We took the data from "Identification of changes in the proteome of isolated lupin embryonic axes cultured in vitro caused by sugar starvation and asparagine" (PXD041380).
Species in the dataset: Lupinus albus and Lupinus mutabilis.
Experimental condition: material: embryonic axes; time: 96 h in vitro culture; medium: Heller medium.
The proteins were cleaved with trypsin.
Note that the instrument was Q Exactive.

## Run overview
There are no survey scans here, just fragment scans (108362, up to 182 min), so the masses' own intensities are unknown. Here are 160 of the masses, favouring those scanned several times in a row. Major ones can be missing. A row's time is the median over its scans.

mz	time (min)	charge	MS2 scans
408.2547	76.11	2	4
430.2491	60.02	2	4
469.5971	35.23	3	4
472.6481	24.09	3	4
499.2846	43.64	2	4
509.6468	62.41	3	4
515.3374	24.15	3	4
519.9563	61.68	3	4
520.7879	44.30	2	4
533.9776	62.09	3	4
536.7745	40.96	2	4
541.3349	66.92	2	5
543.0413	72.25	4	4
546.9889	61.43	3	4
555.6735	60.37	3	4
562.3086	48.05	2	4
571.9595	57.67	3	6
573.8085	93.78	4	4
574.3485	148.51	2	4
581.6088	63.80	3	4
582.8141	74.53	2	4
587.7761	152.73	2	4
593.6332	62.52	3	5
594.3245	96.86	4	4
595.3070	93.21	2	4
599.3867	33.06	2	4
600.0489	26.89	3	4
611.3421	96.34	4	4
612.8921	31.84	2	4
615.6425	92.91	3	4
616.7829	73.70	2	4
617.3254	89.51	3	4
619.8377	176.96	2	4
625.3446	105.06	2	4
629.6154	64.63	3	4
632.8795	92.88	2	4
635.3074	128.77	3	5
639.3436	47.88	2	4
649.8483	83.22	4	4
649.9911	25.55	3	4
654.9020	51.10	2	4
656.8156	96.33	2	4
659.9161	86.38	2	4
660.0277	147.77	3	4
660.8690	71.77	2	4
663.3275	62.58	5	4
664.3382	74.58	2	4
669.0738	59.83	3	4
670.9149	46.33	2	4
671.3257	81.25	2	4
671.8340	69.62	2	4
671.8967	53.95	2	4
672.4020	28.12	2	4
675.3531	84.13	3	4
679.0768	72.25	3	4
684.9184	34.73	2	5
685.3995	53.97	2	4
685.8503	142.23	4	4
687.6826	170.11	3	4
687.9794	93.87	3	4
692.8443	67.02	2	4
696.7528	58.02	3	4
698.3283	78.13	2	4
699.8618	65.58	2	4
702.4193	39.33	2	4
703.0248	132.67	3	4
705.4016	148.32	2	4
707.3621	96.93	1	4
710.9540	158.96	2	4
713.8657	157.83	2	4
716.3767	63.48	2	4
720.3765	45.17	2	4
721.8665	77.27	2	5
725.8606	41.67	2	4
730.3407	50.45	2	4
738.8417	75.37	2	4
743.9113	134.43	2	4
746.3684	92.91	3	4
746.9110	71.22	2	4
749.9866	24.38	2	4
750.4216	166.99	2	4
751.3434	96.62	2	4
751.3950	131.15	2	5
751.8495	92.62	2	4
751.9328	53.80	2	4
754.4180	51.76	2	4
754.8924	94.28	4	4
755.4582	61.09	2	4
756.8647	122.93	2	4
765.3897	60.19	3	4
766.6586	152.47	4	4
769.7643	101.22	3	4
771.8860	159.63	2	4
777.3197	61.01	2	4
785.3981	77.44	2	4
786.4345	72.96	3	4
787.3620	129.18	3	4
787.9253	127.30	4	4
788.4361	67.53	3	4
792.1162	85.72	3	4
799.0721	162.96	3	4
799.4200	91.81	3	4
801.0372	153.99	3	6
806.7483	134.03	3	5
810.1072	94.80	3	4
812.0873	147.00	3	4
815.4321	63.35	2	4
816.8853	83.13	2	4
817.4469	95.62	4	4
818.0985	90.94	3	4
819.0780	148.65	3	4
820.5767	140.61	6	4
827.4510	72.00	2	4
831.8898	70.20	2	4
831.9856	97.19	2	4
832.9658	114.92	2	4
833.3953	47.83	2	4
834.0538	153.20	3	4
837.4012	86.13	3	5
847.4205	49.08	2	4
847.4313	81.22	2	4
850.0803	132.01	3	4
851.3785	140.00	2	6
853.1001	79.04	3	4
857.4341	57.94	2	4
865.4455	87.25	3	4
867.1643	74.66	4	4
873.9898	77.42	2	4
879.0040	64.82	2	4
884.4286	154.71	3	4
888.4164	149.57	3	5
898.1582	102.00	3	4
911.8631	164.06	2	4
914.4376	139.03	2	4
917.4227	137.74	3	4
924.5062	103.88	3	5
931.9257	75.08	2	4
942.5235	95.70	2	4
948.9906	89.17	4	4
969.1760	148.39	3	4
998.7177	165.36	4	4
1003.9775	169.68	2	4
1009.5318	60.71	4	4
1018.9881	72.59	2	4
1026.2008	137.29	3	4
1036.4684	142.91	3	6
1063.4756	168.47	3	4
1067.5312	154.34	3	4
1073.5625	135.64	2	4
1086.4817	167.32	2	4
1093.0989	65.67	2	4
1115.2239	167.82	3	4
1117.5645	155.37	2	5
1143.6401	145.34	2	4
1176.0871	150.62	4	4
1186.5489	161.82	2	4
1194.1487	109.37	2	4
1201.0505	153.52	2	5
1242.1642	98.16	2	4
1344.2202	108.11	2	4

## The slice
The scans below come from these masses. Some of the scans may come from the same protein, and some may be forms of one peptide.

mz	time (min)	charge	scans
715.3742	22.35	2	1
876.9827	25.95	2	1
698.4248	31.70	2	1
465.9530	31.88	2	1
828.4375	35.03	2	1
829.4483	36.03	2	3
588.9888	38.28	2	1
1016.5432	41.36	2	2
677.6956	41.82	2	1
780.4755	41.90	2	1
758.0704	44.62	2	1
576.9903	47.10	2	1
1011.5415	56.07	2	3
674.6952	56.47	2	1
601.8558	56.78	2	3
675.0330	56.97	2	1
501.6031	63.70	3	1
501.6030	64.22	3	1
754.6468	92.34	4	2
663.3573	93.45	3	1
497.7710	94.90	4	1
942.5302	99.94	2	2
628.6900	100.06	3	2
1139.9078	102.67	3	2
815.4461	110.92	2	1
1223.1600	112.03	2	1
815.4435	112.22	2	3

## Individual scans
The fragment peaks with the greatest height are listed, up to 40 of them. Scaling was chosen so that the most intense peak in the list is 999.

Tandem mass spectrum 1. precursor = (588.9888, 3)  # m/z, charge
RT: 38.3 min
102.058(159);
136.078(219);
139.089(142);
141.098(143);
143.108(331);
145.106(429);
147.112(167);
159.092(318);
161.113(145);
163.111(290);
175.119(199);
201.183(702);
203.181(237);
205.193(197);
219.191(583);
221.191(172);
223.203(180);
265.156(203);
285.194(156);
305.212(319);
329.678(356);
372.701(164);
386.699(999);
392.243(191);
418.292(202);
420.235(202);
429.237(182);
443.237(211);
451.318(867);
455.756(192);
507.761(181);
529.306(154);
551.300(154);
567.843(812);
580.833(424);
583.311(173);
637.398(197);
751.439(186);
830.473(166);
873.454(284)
Putative IDs:
  (itraq8)-SHENLENWK(itraq8): 99%
Assignments:
y1 451.32
y2 637.40
y3 751.44
b1 392.24
b2 529.31
b2 2+ 265.16
b3 2+ 329.68
b4 2+ 386.70
b5 2+ 443.24
b6 2+ 507.76
precursor-NH3 3+ 583.31
Imm-W 159.09
cleaved tag 305.21

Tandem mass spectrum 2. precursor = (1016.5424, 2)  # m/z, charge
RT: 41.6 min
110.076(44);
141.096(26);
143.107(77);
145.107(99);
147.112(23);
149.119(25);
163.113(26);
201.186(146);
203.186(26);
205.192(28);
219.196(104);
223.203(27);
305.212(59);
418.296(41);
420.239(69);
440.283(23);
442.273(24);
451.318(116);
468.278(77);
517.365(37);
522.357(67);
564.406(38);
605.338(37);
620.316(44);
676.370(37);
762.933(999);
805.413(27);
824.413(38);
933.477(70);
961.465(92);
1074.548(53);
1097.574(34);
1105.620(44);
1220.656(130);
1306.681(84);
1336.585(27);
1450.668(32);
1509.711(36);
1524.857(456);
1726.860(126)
Putative IDs:
  (itraq8)-YHAEQYGLQDAK(itraq8) at M+1: 90%
Assignments:
y1 451.32
y2 522.36
b1 468.28
b2 605.34
b3 676.37
b4 805.41
b5 933.48
b10 1509.71
a1 440.28
cleaved tag 305.21

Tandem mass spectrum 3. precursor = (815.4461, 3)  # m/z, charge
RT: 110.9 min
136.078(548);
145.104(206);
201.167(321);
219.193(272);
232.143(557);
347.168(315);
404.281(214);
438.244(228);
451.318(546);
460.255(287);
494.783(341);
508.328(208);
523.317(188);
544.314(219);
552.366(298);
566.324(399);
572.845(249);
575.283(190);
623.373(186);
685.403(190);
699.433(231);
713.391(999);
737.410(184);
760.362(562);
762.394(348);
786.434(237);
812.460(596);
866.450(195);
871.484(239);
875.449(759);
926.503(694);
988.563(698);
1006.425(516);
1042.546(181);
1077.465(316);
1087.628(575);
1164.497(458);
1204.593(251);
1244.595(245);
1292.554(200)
Putative IDs:
  (itraq8)-VNDEVLLLSDGNGDFTK(itraq8): 99%
Assignments:
y1 451.32
y2 552.37
y3 699.43
y5 871.48
y7 1042.55
y9 1244.60
b1 404.28
b4 762.39
b7 1087.63

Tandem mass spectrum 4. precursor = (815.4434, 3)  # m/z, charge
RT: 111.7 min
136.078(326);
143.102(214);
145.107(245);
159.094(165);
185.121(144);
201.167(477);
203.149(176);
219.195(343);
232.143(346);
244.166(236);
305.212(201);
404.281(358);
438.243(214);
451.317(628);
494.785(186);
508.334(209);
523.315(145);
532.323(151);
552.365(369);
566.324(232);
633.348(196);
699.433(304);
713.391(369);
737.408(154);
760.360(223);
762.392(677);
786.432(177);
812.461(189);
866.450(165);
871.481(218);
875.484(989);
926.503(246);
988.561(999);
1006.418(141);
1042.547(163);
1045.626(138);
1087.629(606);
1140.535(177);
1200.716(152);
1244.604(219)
The same precursor as scan 3. The peaks in common include that scan's b4, b7, y1, y2, y3, y5, y7 and y9.
Putative IDs:
  (itraq8)-VNDEVLLLSDGNGDFTK(itraq8): 85%
  (itraq8)-VNDELVLLSDGNGDFTK(itraq8): 15%
Assignments (first sequence):
y1 451.32
y2 552.37
y3 699.43
y5 871.48
y7 1042.55
y9 1244.60
b1 404.28
b3 633.35
b4 762.39
b7 1087.63
b8 1200.72
y8-NH3 1140.54
cleaved tag 305.21

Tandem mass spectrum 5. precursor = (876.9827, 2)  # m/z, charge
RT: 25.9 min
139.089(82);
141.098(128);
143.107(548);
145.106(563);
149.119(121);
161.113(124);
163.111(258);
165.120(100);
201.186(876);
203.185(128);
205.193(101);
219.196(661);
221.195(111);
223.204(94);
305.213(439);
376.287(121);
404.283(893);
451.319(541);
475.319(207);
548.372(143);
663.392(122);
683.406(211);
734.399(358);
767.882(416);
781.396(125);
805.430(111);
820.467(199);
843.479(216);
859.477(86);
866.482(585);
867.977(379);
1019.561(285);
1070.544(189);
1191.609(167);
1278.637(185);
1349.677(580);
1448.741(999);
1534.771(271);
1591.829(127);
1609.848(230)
Putative IDs:
  (itraq8)-VASGDAGAHTMK(itraq8): 99%
Assignments:
y1 451.32
y3 683.41
y4 820.47
y7 1019.56
y9 1191.61
y10 1278.64
y11 1349.68
b1 404.28
b2 475.32
b5 734.40
b6 805.43
b9 1070.54
a1 376.29
precursor-H2O 2+ 867.98
cleaved tag 305.21

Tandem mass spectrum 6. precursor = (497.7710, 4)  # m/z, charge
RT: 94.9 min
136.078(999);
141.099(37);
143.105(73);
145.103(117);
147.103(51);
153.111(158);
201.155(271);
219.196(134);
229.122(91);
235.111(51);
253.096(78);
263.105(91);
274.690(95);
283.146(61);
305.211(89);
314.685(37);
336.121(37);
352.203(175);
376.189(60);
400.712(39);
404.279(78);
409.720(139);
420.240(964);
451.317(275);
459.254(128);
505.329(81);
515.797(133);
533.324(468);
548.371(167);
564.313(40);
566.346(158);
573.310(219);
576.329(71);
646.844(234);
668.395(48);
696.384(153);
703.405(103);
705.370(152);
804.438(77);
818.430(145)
Putative IDs:
  (itraq8)-DIYFDLVDHDK(itraq8): 99%
Assignments:
y1 451.32
y2 566.35
y3 703.41
y3 2+ 352.20
y4 818.43
y4 2+ 409.72
y5 2+ 459.25
y6 2+ 515.80
y7 2+ 573.31
y8 2+ 646.84
b1 420.24
b2 533.32
b3 696.38
y4-H2O 2+ 400.71
a2 505.33
a3 668.40
int. DH 253.10
int. FD 263.11
int. FDL 376.19
Imm-Y 136.08
cleaved tag 305.21

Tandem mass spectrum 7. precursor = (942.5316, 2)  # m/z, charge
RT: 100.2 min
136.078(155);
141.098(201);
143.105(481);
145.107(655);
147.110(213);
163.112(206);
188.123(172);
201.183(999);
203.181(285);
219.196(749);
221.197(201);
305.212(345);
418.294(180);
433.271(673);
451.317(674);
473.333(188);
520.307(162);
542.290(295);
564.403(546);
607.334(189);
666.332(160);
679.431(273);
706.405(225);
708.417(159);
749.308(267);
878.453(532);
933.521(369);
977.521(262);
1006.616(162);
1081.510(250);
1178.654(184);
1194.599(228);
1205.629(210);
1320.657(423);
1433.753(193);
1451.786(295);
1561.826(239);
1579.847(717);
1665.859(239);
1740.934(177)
Putative IDs:
  (itraq8)-QSSVGDVLDDLK(itraq8): 99%
Assignments:
y1 451.32
y2 564.40
y3 679.43
y6 1006.62
y8 1178.65
y11 1451.79
b1 433.27
b2 520.31
b3 607.33
b4 706.41
b6 878.45
b7 977.52
b9 1205.63
b10 1320.66
b11 1433.75
precursor-H2O 2+ 933.52
cleaved tag 305.21

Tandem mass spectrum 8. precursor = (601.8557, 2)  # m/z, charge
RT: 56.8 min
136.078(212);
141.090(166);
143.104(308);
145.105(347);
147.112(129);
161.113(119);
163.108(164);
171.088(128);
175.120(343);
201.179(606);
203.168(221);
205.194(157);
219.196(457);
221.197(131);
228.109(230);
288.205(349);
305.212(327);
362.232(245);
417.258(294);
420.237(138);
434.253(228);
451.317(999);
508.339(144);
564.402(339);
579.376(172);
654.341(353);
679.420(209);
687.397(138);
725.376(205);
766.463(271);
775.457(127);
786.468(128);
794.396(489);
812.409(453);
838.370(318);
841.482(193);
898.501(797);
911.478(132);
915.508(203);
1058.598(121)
Putative IDs:
  (itraq8)-GPLVDEIR: 55%
  anything else: 45%
Assignments:
y1 175.12
y2 288.21
y7 841.48
b1 362.23
b5 786.47
b6 915.51
cleaved tag 305.21

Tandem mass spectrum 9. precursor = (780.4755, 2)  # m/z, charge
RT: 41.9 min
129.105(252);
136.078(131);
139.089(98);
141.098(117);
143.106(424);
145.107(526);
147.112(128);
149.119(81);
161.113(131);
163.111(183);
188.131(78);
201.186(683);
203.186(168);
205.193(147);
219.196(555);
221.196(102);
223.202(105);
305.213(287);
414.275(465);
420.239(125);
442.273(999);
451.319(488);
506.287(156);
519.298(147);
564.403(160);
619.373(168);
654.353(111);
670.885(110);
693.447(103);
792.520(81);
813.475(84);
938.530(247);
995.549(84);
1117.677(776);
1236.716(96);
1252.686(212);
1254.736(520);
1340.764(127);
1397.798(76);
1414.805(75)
Putative IDs:
  (itraq8)-HPDIVEIK(itraq8) at M+1: 99%
Assignments:
y1 451.32
y2 564.40
y3 693.45
y4 792.52
y7 1117.68
b1 442.27
b3 654.35
b6 995.55
a1 414.28
cleaved tag 305.21

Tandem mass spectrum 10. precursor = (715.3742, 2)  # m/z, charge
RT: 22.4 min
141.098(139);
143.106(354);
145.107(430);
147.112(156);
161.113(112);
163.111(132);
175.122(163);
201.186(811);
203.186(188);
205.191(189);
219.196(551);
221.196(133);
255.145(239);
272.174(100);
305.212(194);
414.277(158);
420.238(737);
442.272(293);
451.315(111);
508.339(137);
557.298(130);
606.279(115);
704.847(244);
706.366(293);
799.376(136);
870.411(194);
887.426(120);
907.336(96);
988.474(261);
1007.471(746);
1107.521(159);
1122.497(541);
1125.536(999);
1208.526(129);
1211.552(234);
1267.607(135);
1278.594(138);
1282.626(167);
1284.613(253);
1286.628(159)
Putative IDs: no reliable match

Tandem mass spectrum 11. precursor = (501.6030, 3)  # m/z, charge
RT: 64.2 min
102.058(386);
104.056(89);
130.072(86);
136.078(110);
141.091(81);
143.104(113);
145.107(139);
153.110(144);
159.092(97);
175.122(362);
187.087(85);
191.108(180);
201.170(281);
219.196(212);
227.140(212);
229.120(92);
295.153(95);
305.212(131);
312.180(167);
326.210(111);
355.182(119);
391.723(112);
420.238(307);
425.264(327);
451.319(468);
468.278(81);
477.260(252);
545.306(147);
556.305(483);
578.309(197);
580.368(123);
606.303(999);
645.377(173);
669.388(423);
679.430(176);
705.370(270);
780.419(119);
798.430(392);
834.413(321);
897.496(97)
Putative IDs:
  (itraq8)-DGEVELMLHR: 99%
Assignments:
y1 175.12
y2 312.18
y3 425.26
y4 556.31
y5 669.39
y6 798.43
y7 897.50
b1 420.24
b2 477.26
b3 606.30
b4 705.37
b5 834.41
y2-NH3 295.15
y6-H2O 780.42
a3 578.31
int. EV 229.12
cleaved tag 305.21

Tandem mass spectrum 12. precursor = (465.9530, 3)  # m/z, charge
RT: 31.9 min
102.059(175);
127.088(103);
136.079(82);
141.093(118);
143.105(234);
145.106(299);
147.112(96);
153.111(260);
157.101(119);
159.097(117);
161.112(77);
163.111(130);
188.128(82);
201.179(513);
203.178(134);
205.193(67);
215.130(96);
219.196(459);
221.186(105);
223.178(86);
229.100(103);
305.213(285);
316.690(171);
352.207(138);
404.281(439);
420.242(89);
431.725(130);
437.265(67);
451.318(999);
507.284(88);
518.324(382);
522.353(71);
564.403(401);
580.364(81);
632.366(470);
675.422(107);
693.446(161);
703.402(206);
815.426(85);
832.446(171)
Putative IDs:
  (itraq8)-VNNAELK(itraq8): 99%
Assignments:
y1 451.32
y2 564.40
y3 693.45
b1 404.28
b2 518.32
b3 632.37
b4 703.40
b5 832.45
b5-NH3 815.43
cleaved tag 305.21

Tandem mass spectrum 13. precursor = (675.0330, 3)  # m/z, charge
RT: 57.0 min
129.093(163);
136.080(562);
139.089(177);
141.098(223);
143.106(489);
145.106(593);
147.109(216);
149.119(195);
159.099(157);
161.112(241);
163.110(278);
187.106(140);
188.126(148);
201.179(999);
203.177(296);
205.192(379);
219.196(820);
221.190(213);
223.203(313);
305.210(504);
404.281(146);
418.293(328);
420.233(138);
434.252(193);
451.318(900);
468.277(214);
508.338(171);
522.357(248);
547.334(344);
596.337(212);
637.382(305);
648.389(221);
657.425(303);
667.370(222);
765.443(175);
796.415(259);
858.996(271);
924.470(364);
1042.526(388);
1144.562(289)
Putative IDs:
  (itraq8)-YQAEQYGLQDAK(itraq8) at M+1: 99%
Assignments:
y1 451.32
y2 522.36
y3 637.38
y4 765.44
b1 468.28
b2 596.34
b3 667.37
b4 796.42
b5 924.47
b7 1144.56
cleaved tag 305.21

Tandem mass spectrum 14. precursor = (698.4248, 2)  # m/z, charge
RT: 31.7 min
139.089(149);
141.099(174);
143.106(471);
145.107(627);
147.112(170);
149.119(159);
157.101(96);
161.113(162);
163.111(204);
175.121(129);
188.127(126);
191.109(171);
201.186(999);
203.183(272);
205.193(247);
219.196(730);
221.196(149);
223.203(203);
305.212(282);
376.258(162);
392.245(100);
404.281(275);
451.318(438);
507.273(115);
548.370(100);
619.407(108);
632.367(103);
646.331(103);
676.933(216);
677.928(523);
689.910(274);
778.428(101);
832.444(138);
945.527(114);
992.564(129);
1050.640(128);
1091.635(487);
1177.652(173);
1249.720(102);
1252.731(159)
Same neutral mass as scan 12, at another charge and at about the same time. Recurring here: scan 12's b1, b3, b5 and y1.
Putative IDs:
  (itraq8)-VNNAELK(itraq8): 90%
Assignments:
y1 451.32
y6 992.56
b1 404.28
b3 632.37
b5 832.44
b6 945.53
precursor-NH3 2+ 689.91
cleaved tag 305.21

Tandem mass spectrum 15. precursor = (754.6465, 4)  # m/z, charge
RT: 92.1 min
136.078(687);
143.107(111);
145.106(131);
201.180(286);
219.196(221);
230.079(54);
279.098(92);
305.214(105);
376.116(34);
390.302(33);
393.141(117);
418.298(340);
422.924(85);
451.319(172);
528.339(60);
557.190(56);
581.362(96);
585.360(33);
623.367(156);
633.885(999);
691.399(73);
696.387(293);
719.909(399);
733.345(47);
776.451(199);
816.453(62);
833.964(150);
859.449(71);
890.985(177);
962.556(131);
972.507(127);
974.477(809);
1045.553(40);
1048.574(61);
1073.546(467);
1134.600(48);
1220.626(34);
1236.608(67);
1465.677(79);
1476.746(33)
Putative IDs: no peptide assigned

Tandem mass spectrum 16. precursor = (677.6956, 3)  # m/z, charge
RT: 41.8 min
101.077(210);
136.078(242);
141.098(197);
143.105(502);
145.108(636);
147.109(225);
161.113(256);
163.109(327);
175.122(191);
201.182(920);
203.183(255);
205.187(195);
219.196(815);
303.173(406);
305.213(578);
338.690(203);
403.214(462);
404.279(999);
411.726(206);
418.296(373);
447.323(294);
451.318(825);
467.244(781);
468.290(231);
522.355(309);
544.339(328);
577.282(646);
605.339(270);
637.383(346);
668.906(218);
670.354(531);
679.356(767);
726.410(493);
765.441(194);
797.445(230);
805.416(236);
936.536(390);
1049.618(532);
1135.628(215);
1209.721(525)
Putative IDs:
  (itraq8)-YHAEQYGLQDAK(itraq8): 99%
Assignments:
y1 451.32
y2 522.36
y3 637.38
y4 765.44
b2 605.34
b2 2+ 303.17
b3 2+ 338.69
b4 805.42
b4 2+ 403.21
b5 2+ 467.24
b7 2+ 577.28
Imm-Y 136.08
cleaved tag 305.21

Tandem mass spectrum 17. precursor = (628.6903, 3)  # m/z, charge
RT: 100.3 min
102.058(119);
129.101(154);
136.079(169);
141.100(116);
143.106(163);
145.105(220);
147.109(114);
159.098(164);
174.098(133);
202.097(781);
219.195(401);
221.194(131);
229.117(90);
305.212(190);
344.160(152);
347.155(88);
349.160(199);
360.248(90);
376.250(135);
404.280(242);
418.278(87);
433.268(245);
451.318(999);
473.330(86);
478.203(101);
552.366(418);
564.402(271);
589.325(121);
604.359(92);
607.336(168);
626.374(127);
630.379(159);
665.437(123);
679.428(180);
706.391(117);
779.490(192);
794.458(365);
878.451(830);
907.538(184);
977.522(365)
Same neutral mass as scan 7, at another charge and at about the same time. Shared peaks include that scan's b1, b3, b6, b7, y1, y2 and y3.
Putative IDs:
  (itraq8)-QSSVGDVLDDLK(itraq8): 99%
Assignments:
y1 451.32
y2 564.40
y3 679.43
y4 794.46
y5 907.54
b1 433.27
b3 607.34
b6 878.45
b7 977.52
b3-H2O 589.33
int. LD 229.12
cleaved tag 305.21

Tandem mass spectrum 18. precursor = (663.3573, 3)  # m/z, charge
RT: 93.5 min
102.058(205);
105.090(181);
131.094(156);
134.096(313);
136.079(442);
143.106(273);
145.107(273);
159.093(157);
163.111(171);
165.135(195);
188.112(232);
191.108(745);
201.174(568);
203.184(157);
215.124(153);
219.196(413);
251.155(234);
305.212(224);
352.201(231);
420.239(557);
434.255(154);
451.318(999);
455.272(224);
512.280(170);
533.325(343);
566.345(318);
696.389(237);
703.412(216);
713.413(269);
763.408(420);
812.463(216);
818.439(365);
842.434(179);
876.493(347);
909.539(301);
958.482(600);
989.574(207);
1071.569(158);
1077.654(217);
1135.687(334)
The same neutral mass as scan 6, at another charge. Shared peaks include that scan's b1, b2, b3, y1, y2, y3, y3 2+ and y4.
Putative IDs:
  (itraq8)-DIYFDLVDHDK(itraq8): 99%
Assignments:
y1 451.32
y2 566.35
y3 703.41
y3 2+ 352.20
y4 818.44
b1 420.24
b2 533.33
b3 696.39
b5 958.48
b6 1071.57
Imm-Y 136.08
cleaved tag 305.21

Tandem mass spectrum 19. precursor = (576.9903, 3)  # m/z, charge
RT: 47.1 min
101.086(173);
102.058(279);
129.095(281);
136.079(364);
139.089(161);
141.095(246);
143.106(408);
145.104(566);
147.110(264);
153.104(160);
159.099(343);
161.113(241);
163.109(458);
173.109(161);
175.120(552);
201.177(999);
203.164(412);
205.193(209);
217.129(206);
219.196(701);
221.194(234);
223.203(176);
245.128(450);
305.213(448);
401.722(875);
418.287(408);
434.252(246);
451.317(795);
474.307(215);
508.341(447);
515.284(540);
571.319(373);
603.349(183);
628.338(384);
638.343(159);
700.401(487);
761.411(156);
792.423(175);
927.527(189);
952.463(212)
Putative IDs:
  (itraq8)-REPDLNPELVSR: 90%
Assignments:
y1 175.12
y4 474.31
y5 603.35
y6 700.40
y8 927.53
b4 2+ 401.72
b6 2+ 515.28
b8 2+ 628.34
y2-NH3 245.13
precursor-NH3 3+ 571.32
cleaved tag 305.21

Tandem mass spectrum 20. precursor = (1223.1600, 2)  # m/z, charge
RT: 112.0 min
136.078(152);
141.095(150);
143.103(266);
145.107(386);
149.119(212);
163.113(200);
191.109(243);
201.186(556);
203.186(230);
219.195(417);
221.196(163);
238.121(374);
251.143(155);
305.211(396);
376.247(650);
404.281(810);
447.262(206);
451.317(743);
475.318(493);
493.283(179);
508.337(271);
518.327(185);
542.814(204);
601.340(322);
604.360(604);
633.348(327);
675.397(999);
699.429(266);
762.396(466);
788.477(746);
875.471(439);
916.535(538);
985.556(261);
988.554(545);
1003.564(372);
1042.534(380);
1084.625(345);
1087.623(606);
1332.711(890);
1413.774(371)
Putative IDs:
  (itraq8)-VNDEVLLLSDGNGDFTK(itraq8) at M+1: 95%
Assignments:
y1 451.32
y3 699.43
y7 1042.53
b1 404.28
b2 518.33
b3 633.35
b4 762.40
b7 1087.62
cleaved tag 305.21

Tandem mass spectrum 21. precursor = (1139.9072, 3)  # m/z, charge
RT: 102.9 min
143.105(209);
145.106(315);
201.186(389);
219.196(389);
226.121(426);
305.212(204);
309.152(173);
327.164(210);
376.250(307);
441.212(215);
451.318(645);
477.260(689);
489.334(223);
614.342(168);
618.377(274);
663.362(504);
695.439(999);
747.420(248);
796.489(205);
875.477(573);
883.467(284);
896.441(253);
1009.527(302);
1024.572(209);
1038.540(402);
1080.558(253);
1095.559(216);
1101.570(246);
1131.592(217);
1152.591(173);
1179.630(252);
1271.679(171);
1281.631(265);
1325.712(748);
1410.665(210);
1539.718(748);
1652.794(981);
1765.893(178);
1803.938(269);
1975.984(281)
Putative IDs:
  (itraq8)-ALEEQYGGEEELPQTNPGFNNTPFK(itraq8): 99%
Assignments:
y1 451.32
y3 695.44
y4 796.49
y6 1024.57
y9 1325.71
y9 2+ 663.36
y13 2+ 883.47
b1 376.25
b2 489.33
b3 618.38
b4 747.42
b5 875.48
b6 1038.54
b7 1095.56
b8 1152.59
b9 1281.63
b10 1410.67
b11 1539.72
b12 1652.79
int. PQT 327.16
int. PQTN 441.21
cleaved tag 305.21

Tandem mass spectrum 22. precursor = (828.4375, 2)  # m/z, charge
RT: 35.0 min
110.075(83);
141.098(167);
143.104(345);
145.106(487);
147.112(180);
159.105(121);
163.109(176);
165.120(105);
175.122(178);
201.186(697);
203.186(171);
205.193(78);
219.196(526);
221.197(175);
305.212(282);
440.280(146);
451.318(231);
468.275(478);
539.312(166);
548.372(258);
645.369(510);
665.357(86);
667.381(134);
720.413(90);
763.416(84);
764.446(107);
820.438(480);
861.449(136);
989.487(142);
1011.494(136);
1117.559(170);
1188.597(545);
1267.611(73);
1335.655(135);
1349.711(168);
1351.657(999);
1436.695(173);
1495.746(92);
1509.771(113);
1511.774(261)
Putative IDs:
  (itraq8)-YAQQTDAGQLTR: 99%
Assignments:
y1 175.12
y6 645.37
y8 861.45
y9 989.49
y10 1117.56
y11 1188.60
b1 468.28
b2 539.31
b3 667.38
b6 1011.49
b9 1267.61
a1 440.28
cleaved tag 305.21

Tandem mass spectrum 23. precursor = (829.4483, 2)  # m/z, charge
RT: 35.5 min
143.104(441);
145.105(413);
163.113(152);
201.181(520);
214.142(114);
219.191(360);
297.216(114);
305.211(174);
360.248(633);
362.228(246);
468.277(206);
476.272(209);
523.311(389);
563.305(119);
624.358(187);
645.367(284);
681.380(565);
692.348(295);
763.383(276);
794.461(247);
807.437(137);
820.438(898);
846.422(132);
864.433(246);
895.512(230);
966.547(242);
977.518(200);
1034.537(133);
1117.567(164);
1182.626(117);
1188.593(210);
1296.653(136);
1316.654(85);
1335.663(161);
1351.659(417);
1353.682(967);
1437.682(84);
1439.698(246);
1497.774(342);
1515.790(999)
Putative IDs:
  (itraq8)-YAQQTDAGQLTR at M+2: 40%
  (itraq8)-GNMANLVEGHRR: 5%
  anything else: 55%
Assignments (first sequence):
y6 645.37
y10 1117.57
y11 1188.59
b1 468.28
cleaved tag 305.21

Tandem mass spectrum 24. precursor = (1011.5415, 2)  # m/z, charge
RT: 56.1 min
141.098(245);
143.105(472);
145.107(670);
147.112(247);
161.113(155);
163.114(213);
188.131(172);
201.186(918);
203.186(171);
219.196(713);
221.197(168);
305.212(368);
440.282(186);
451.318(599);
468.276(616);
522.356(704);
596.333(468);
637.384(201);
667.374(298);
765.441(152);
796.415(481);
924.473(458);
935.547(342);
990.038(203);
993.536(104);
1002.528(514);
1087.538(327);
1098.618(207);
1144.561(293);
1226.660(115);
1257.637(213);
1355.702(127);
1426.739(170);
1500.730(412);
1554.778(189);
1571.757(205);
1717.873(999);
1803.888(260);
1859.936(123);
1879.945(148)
Putative IDs:
  (itraq8)-YQAEQYGLQDAK(itraq8): 99%
Assignments:
y1 451.32
y2 522.36
y3 637.38
y4 765.44
y6 935.55
y7 1098.62
y8 1226.66
y9 1355.70
y10 1426.74
b1 468.28
b2 596.33
b3 667.37
b4 796.42
b5 924.47
b6 1087.54
b7 1144.56
b8 1257.64
b10 1500.73
b11 1571.76
a1 440.28
precursor-H2O 2+ 1002.53
cleaved tag 305.21

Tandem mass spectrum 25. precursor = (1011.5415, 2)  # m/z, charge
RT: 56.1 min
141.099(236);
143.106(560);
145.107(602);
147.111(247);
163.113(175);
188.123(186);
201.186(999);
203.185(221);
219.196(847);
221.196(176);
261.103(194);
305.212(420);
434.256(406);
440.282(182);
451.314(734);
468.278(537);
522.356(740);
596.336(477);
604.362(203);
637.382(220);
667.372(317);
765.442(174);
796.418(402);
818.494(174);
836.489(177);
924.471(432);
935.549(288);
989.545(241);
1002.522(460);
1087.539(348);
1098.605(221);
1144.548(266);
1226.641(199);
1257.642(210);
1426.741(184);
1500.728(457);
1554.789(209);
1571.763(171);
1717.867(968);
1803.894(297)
The same precursor as scan 24 and at about the same time. Recurring here: that scan's b11, y1, y2, y3, y4, y6, y7 and y10.
Putative IDs:
  (itraq8)-YQAEQYGLQDAK(itraq8): 99%
Assignments:
y1 451.31
y2 522.36
y3 637.38
y4 765.44
y6 935.55
y7 1098.61
y10 1426.74
y11 1554.79
b1 468.28
b2 596.34
b3 667.37
b4 796.42
b5 924.47
b6 1087.54
b7 1144.55
b8 1257.64
b10 1500.73
b11 1571.76
a1 440.28
precursor-H2O 2+ 1002.52
cleaved tag 305.21

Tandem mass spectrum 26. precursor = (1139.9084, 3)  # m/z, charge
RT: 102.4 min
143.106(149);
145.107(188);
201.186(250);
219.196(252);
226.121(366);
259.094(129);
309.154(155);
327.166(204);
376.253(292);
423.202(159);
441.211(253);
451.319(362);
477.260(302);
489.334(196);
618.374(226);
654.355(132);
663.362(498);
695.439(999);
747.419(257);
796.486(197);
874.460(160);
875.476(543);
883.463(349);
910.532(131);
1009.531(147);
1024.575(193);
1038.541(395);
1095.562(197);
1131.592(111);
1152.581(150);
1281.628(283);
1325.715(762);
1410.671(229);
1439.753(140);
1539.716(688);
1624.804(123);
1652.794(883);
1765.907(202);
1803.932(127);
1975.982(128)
Same precursor as scan 21. Recurring here: that scan's b12, y1, y3, y4, y6, y9, y9 2+ and y13 2+.
Putative IDs:
  (itraq8)-ALEEQYGGEEELPQTNPGFNNTPFK(itraq8): 99%
Assignments:
y1 451.32
y3 695.44
y4 796.49
y5 910.53
y6 1024.58
y9 1325.72
y9 2+ 663.36
y10 1439.75
y13 1765.91
y13 2+ 883.46
b1 376.25
b2 489.33
b3 618.37
b4 747.42
b5 875.48
b6 1038.54
b7 1095.56
b8 1152.58
b9 1281.63
b10 1410.67
b11 1539.72
b12 1652.79
y9-H2O 2+ 654.36
y13-H2O 2+ 874.46
a12 1624.80
int. EE 259.09
int. PQT-H2O 309.15
int. PQT 327.17
int. PQTN 441.21

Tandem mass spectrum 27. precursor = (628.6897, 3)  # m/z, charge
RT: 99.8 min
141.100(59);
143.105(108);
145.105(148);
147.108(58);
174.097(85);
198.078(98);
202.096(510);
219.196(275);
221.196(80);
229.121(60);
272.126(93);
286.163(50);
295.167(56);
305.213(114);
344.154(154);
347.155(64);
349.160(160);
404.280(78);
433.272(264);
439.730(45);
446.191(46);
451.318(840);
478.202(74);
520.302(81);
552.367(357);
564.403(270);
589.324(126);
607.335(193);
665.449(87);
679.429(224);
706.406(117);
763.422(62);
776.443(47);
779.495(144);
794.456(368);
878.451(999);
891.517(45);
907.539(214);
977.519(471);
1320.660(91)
The same neutral mass as scan 7, at another charge and at about the same time. The peaks in common include that scan's b3, b4, b6, b7, b10, y1, y2 and y3.
Putative IDs:
  (itraq8)-QSSVGDVLDDLK(itraq8): 99%
Assignments:
y1 451.32
y2 564.40
y3 679.43
y4 794.46
y5 907.54
b1 433.27
b2 520.30
b3 607.34
b4 706.41
b5 763.42
b6 878.45
b7 977.52
b10 1320.66
y4-H2O 776.44
b3-H2O 589.32
int. LD 229.12
int. VGD 272.13
cleaved tag 305.21

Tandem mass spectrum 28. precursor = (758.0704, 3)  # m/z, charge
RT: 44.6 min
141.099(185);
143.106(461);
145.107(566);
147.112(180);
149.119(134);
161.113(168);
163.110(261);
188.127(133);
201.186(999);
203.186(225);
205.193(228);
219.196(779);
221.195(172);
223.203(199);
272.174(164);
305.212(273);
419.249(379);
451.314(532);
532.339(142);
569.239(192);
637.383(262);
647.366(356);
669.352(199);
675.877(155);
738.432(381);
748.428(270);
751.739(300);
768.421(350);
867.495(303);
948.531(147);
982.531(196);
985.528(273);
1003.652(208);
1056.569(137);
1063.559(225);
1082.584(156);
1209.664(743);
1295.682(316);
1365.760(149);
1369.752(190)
Putative IDs:
  (itraq8)-GSYGVVGSAVDTHTGEK(itraq8): 90%
Assignments:
y3 637.38
y4 738.43
b4 669.35
b5 768.42
b6 867.50
b9 1082.58
cleaved tag 305.21

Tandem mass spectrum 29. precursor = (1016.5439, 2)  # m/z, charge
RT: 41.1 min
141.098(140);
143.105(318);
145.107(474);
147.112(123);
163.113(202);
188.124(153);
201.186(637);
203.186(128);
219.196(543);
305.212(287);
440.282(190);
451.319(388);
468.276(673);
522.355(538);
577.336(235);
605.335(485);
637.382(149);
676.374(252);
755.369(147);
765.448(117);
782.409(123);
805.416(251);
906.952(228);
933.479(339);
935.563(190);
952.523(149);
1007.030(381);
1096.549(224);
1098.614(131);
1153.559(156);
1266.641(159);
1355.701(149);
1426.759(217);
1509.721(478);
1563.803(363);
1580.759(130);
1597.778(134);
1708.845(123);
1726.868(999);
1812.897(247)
Putative IDs:
  (itraq8)-YHAEQYGLQDAK(itraq8) at M+1: 99%
Assignments:
y1 451.32
y2 522.36
y3 637.38
y4 765.45
y7 1098.61
y9 1355.70
y10 1426.76
y11 1563.80
y11 2+ 782.41
b1 468.28
b2 605.34
b3 676.37
b4 805.42
b5 933.48
b6 1096.55
b7 1153.56
b8 1266.64
b10 1509.72
b10 2+ 755.37
b11 1580.76
a1 440.28
a2 577.34
precursor-H2O 2+ 1007.03
cleaved tag 305.21

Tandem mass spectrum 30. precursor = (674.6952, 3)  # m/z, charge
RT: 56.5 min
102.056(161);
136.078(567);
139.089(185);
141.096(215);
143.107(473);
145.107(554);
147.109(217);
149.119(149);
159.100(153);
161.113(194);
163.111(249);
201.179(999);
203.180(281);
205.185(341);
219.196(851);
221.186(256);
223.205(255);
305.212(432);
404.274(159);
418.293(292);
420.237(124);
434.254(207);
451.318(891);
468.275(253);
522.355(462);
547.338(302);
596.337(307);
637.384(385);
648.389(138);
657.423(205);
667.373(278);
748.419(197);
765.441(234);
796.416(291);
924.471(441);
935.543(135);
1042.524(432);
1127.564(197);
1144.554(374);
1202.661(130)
Same neutral mass as scan 24, in a different charge state and at about the same time. Shared peaks include that scan's b4, b5, b7, y1, y2, y3, y4 and y6.
Putative IDs:
  (itraq8)-YQAEQYGLQDAK(itraq8): 99%
Assignments:
y1 451.32
y2 522.36
y3 637.38
y4 765.44
y6 935.54
b1 468.28
b2 596.34
b3 667.37
b4 796.42
b5 924.47
b7 1144.55
y4-NH3 748.42
Imm-E 102.06
Imm-Y 136.08
cleaved tag 305.21

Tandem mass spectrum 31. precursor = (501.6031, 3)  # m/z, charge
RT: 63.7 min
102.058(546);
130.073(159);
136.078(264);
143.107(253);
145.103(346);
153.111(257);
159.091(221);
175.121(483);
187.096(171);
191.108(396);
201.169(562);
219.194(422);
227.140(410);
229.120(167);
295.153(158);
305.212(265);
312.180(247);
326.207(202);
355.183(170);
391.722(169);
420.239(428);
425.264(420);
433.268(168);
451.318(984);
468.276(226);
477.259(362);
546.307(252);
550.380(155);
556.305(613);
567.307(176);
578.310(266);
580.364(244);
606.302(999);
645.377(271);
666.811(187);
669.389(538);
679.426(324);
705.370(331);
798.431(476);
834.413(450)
Same precursor as scan 11. Recurring here: scan 11's b4, b5, y1, y2, y3, y4, y5 and y6.
Putative IDs:
  (itraq8)-DGEVELMLHR: 99%
Assignments:
y1 175.12
y2 312.18
y3 425.26
y4 556.31
y5 669.39
y6 798.43
b1 420.24
b2 477.26
b3 606.30
b4 705.37
b5 834.41
y2-NH3 295.15
a3 578.31
int. EV 229.12
cleaved tag 305.21

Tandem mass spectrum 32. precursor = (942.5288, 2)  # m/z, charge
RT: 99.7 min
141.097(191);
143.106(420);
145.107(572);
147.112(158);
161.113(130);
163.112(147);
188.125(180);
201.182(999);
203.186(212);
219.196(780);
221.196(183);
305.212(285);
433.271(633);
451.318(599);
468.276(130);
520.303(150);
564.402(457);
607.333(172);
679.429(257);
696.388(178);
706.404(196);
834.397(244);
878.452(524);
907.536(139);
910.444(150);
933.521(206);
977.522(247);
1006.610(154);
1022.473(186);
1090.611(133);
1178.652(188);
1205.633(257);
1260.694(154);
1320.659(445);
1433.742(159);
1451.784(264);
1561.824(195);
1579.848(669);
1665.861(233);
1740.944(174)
Same neutral mass as scan 27, at another charge and at about the same time. Recurring here: scan 27's b4, b6, b7, b10, y1, y2, y3 and y5.
Putative IDs:
  (itraq8)-QSSVGDVLDDLK(itraq8): 99%
Assignments:
y1 451.32
y2 564.40
y3 679.43
y5 907.54
y6 1006.61
y8 1178.65
y11 1451.78
b1 433.27
b2 520.30
b3 607.33
b4 706.40
b6 878.45
b7 977.52
b8 1090.61
b9 1205.63
b10 1320.66
b11 1433.74
y9-NH3 1260.69
precursor-H2O 2+ 933.52
cleaved tag 305.21

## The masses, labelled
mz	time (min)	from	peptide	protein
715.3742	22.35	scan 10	unassigned	-
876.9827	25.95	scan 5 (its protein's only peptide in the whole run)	(itraq8)-VASGDAGAHTMK(itraq8)	EF-hand domain-containing protein (A0AAV1WN18) (rests on one peptide)
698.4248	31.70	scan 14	(itraq8)-VNNAELK(itraq8)	a variant or close relative of ubiquitinyl hydrolase 1 (A0A6A4QNW1)
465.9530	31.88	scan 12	(itraq8)-VNNAELK(itraq8)	a variant or close relative of ubiquitinyl hydrolase 1 (A0A6A4QNW1)
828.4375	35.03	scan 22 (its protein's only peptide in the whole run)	(itraq8)-YAQQTDAGQLTR	Putative SUF system FeS cluster assembly, SufBD (A0A6A4QFJ0) (rests on one peptide)
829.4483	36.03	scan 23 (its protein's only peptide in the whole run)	(itraq8)-YAQQTDAGQLTR at M+2 (only a guess)	Putative SUF system FeS cluster assembly, SufBD (A0A6A4QFJ0), if the peptide is right (rests on one peptide)
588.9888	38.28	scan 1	(itraq8)-SHENLENWK(itraq8)	Alpha-mannosidase (A0A6A5MMT3)
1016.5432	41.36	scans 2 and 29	(itraq8)-YHAEQYGLQDAK(itraq8) at M+1	a variant or close relative of ubiquitinyl hydrolase 1 (A0A6A4QNW1)
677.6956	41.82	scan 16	(itraq8)-YHAEQYGLQDAK(itraq8)	a variant or close relative of ubiquitinyl hydrolase 1 (A0A6A4QNW1)
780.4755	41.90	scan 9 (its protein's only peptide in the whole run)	(itraq8)-HPDIVEIK(itraq8) at M+1	mitogen-activated protein kinase (A0A6A5MJV1) (rests on one peptide)
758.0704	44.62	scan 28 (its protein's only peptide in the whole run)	(itraq8)-GSYGVVGSAVDTHTGEK(itraq8)	mitogen-activated protein kinase (A0A6A5MJV1) (rests on one peptide)
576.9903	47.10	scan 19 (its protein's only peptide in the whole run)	(itraq8)-REPDLNPELVSR	Putative TAFII55 protein region (A0A6A4Q1I8) (rests on one peptide)
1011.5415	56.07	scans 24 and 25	(itraq8)-YQAEQYGLQDAK(itraq8)	ubiquitinyl hydrolase 1 (A0A6A4QNW1)
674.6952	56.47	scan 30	(itraq8)-YQAEQYGLQDAK(itraq8)	ubiquitinyl hydrolase 1 (A0A6A4QNW1)
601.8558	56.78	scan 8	(itraq8)-GPLVDEIR (uncertain)	a variant or close relative of Alpha-mannosidase (A0A6A5MMT3), if the peptide is right
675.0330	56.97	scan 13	(itraq8)-YQAEQYGLQDAK(itraq8) at M+1	ubiquitinyl hydrolase 1 (A0A6A4QNW1)
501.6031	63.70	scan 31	(itraq8)-DGEVELMLHR	Alpha-mannosidase (A0A6A5MMT3)
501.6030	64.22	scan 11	(itraq8)-DGEVELMLHR	Alpha-mannosidase (A0A6A5MMT3)
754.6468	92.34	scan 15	unassigned	-
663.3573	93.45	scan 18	(itraq8)-DIYFDLVDHDK(itraq8)	ubiquitinyl hydrolase 1 (A0A6A4QNW1)
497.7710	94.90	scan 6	(itraq8)-DIYFDLVDHDK(itraq8)	ubiquitinyl hydrolase 1 (A0A6A4QNW1)
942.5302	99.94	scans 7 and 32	(itraq8)-QSSVGDVLDDLK(itraq8)	a variant or close relative of ubiquitinyl hydrolase 1 (A0A6A4QNW1)
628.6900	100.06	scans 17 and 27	(itraq8)-QSSVGDVLDDLK(itraq8)	a variant or close relative of ubiquitinyl hydrolase 1 (A0A6A4QNW1)
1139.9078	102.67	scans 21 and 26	(itraq8)-ALEEQYGGEEELPQTNPGFNNTPFK(itraq8)	ubiquitinyl hydrolase 1 (A0A6A4QNW1)
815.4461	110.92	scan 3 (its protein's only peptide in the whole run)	(itraq8)-VNDEVLLLSDGNGDFTK(itraq8)	Glutaredoxin-dependent peroxiredoxin (A0A6A5N1E8) (rests on one peptide)
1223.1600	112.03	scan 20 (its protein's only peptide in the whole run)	(itraq8)-VNDEVLLLSDGNGDFTK(itraq8) at M+1	Glutaredoxin-dependent peroxiredoxin (A0A6A5N1E8) (rests on one peptide)
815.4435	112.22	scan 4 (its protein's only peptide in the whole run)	(itraq8)-VNDEVLLLSDGNGDFTK(itraq8)	Glutaredoxin-dependent peroxiredoxin (A0A6A5N1E8) (rests on one peptide)

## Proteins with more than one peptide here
- Scans 1, 11 and 31: 2 peptides of Alpha-mannosidase (Lalb_Chr05g0229791, A0A6A5MMT3, Lupinus albus). These scans cover residues 804-813 and 877-885 of its 1012 residues. Scan 8 may belong here too.
- Scans 2, 6, 7, 12, 13, 14, 16, 17, 18, 21, 24, 25, 26, 27, 29, 30 and 32: 6 peptides of ubiquitinyl hydrolase 1 (Lalb_Chr04g0249851, A0A6A4QNW1, Lupinus albus) or of its close relatives.
- Scans 9 and 28: 2 peptides of mitogen-activated protein kinase (Lalb_Chr16g0387111, A0A6A5MJV1, Lupinus albus). These scans cover residues 115-131 and 162-169 of its 592 residues.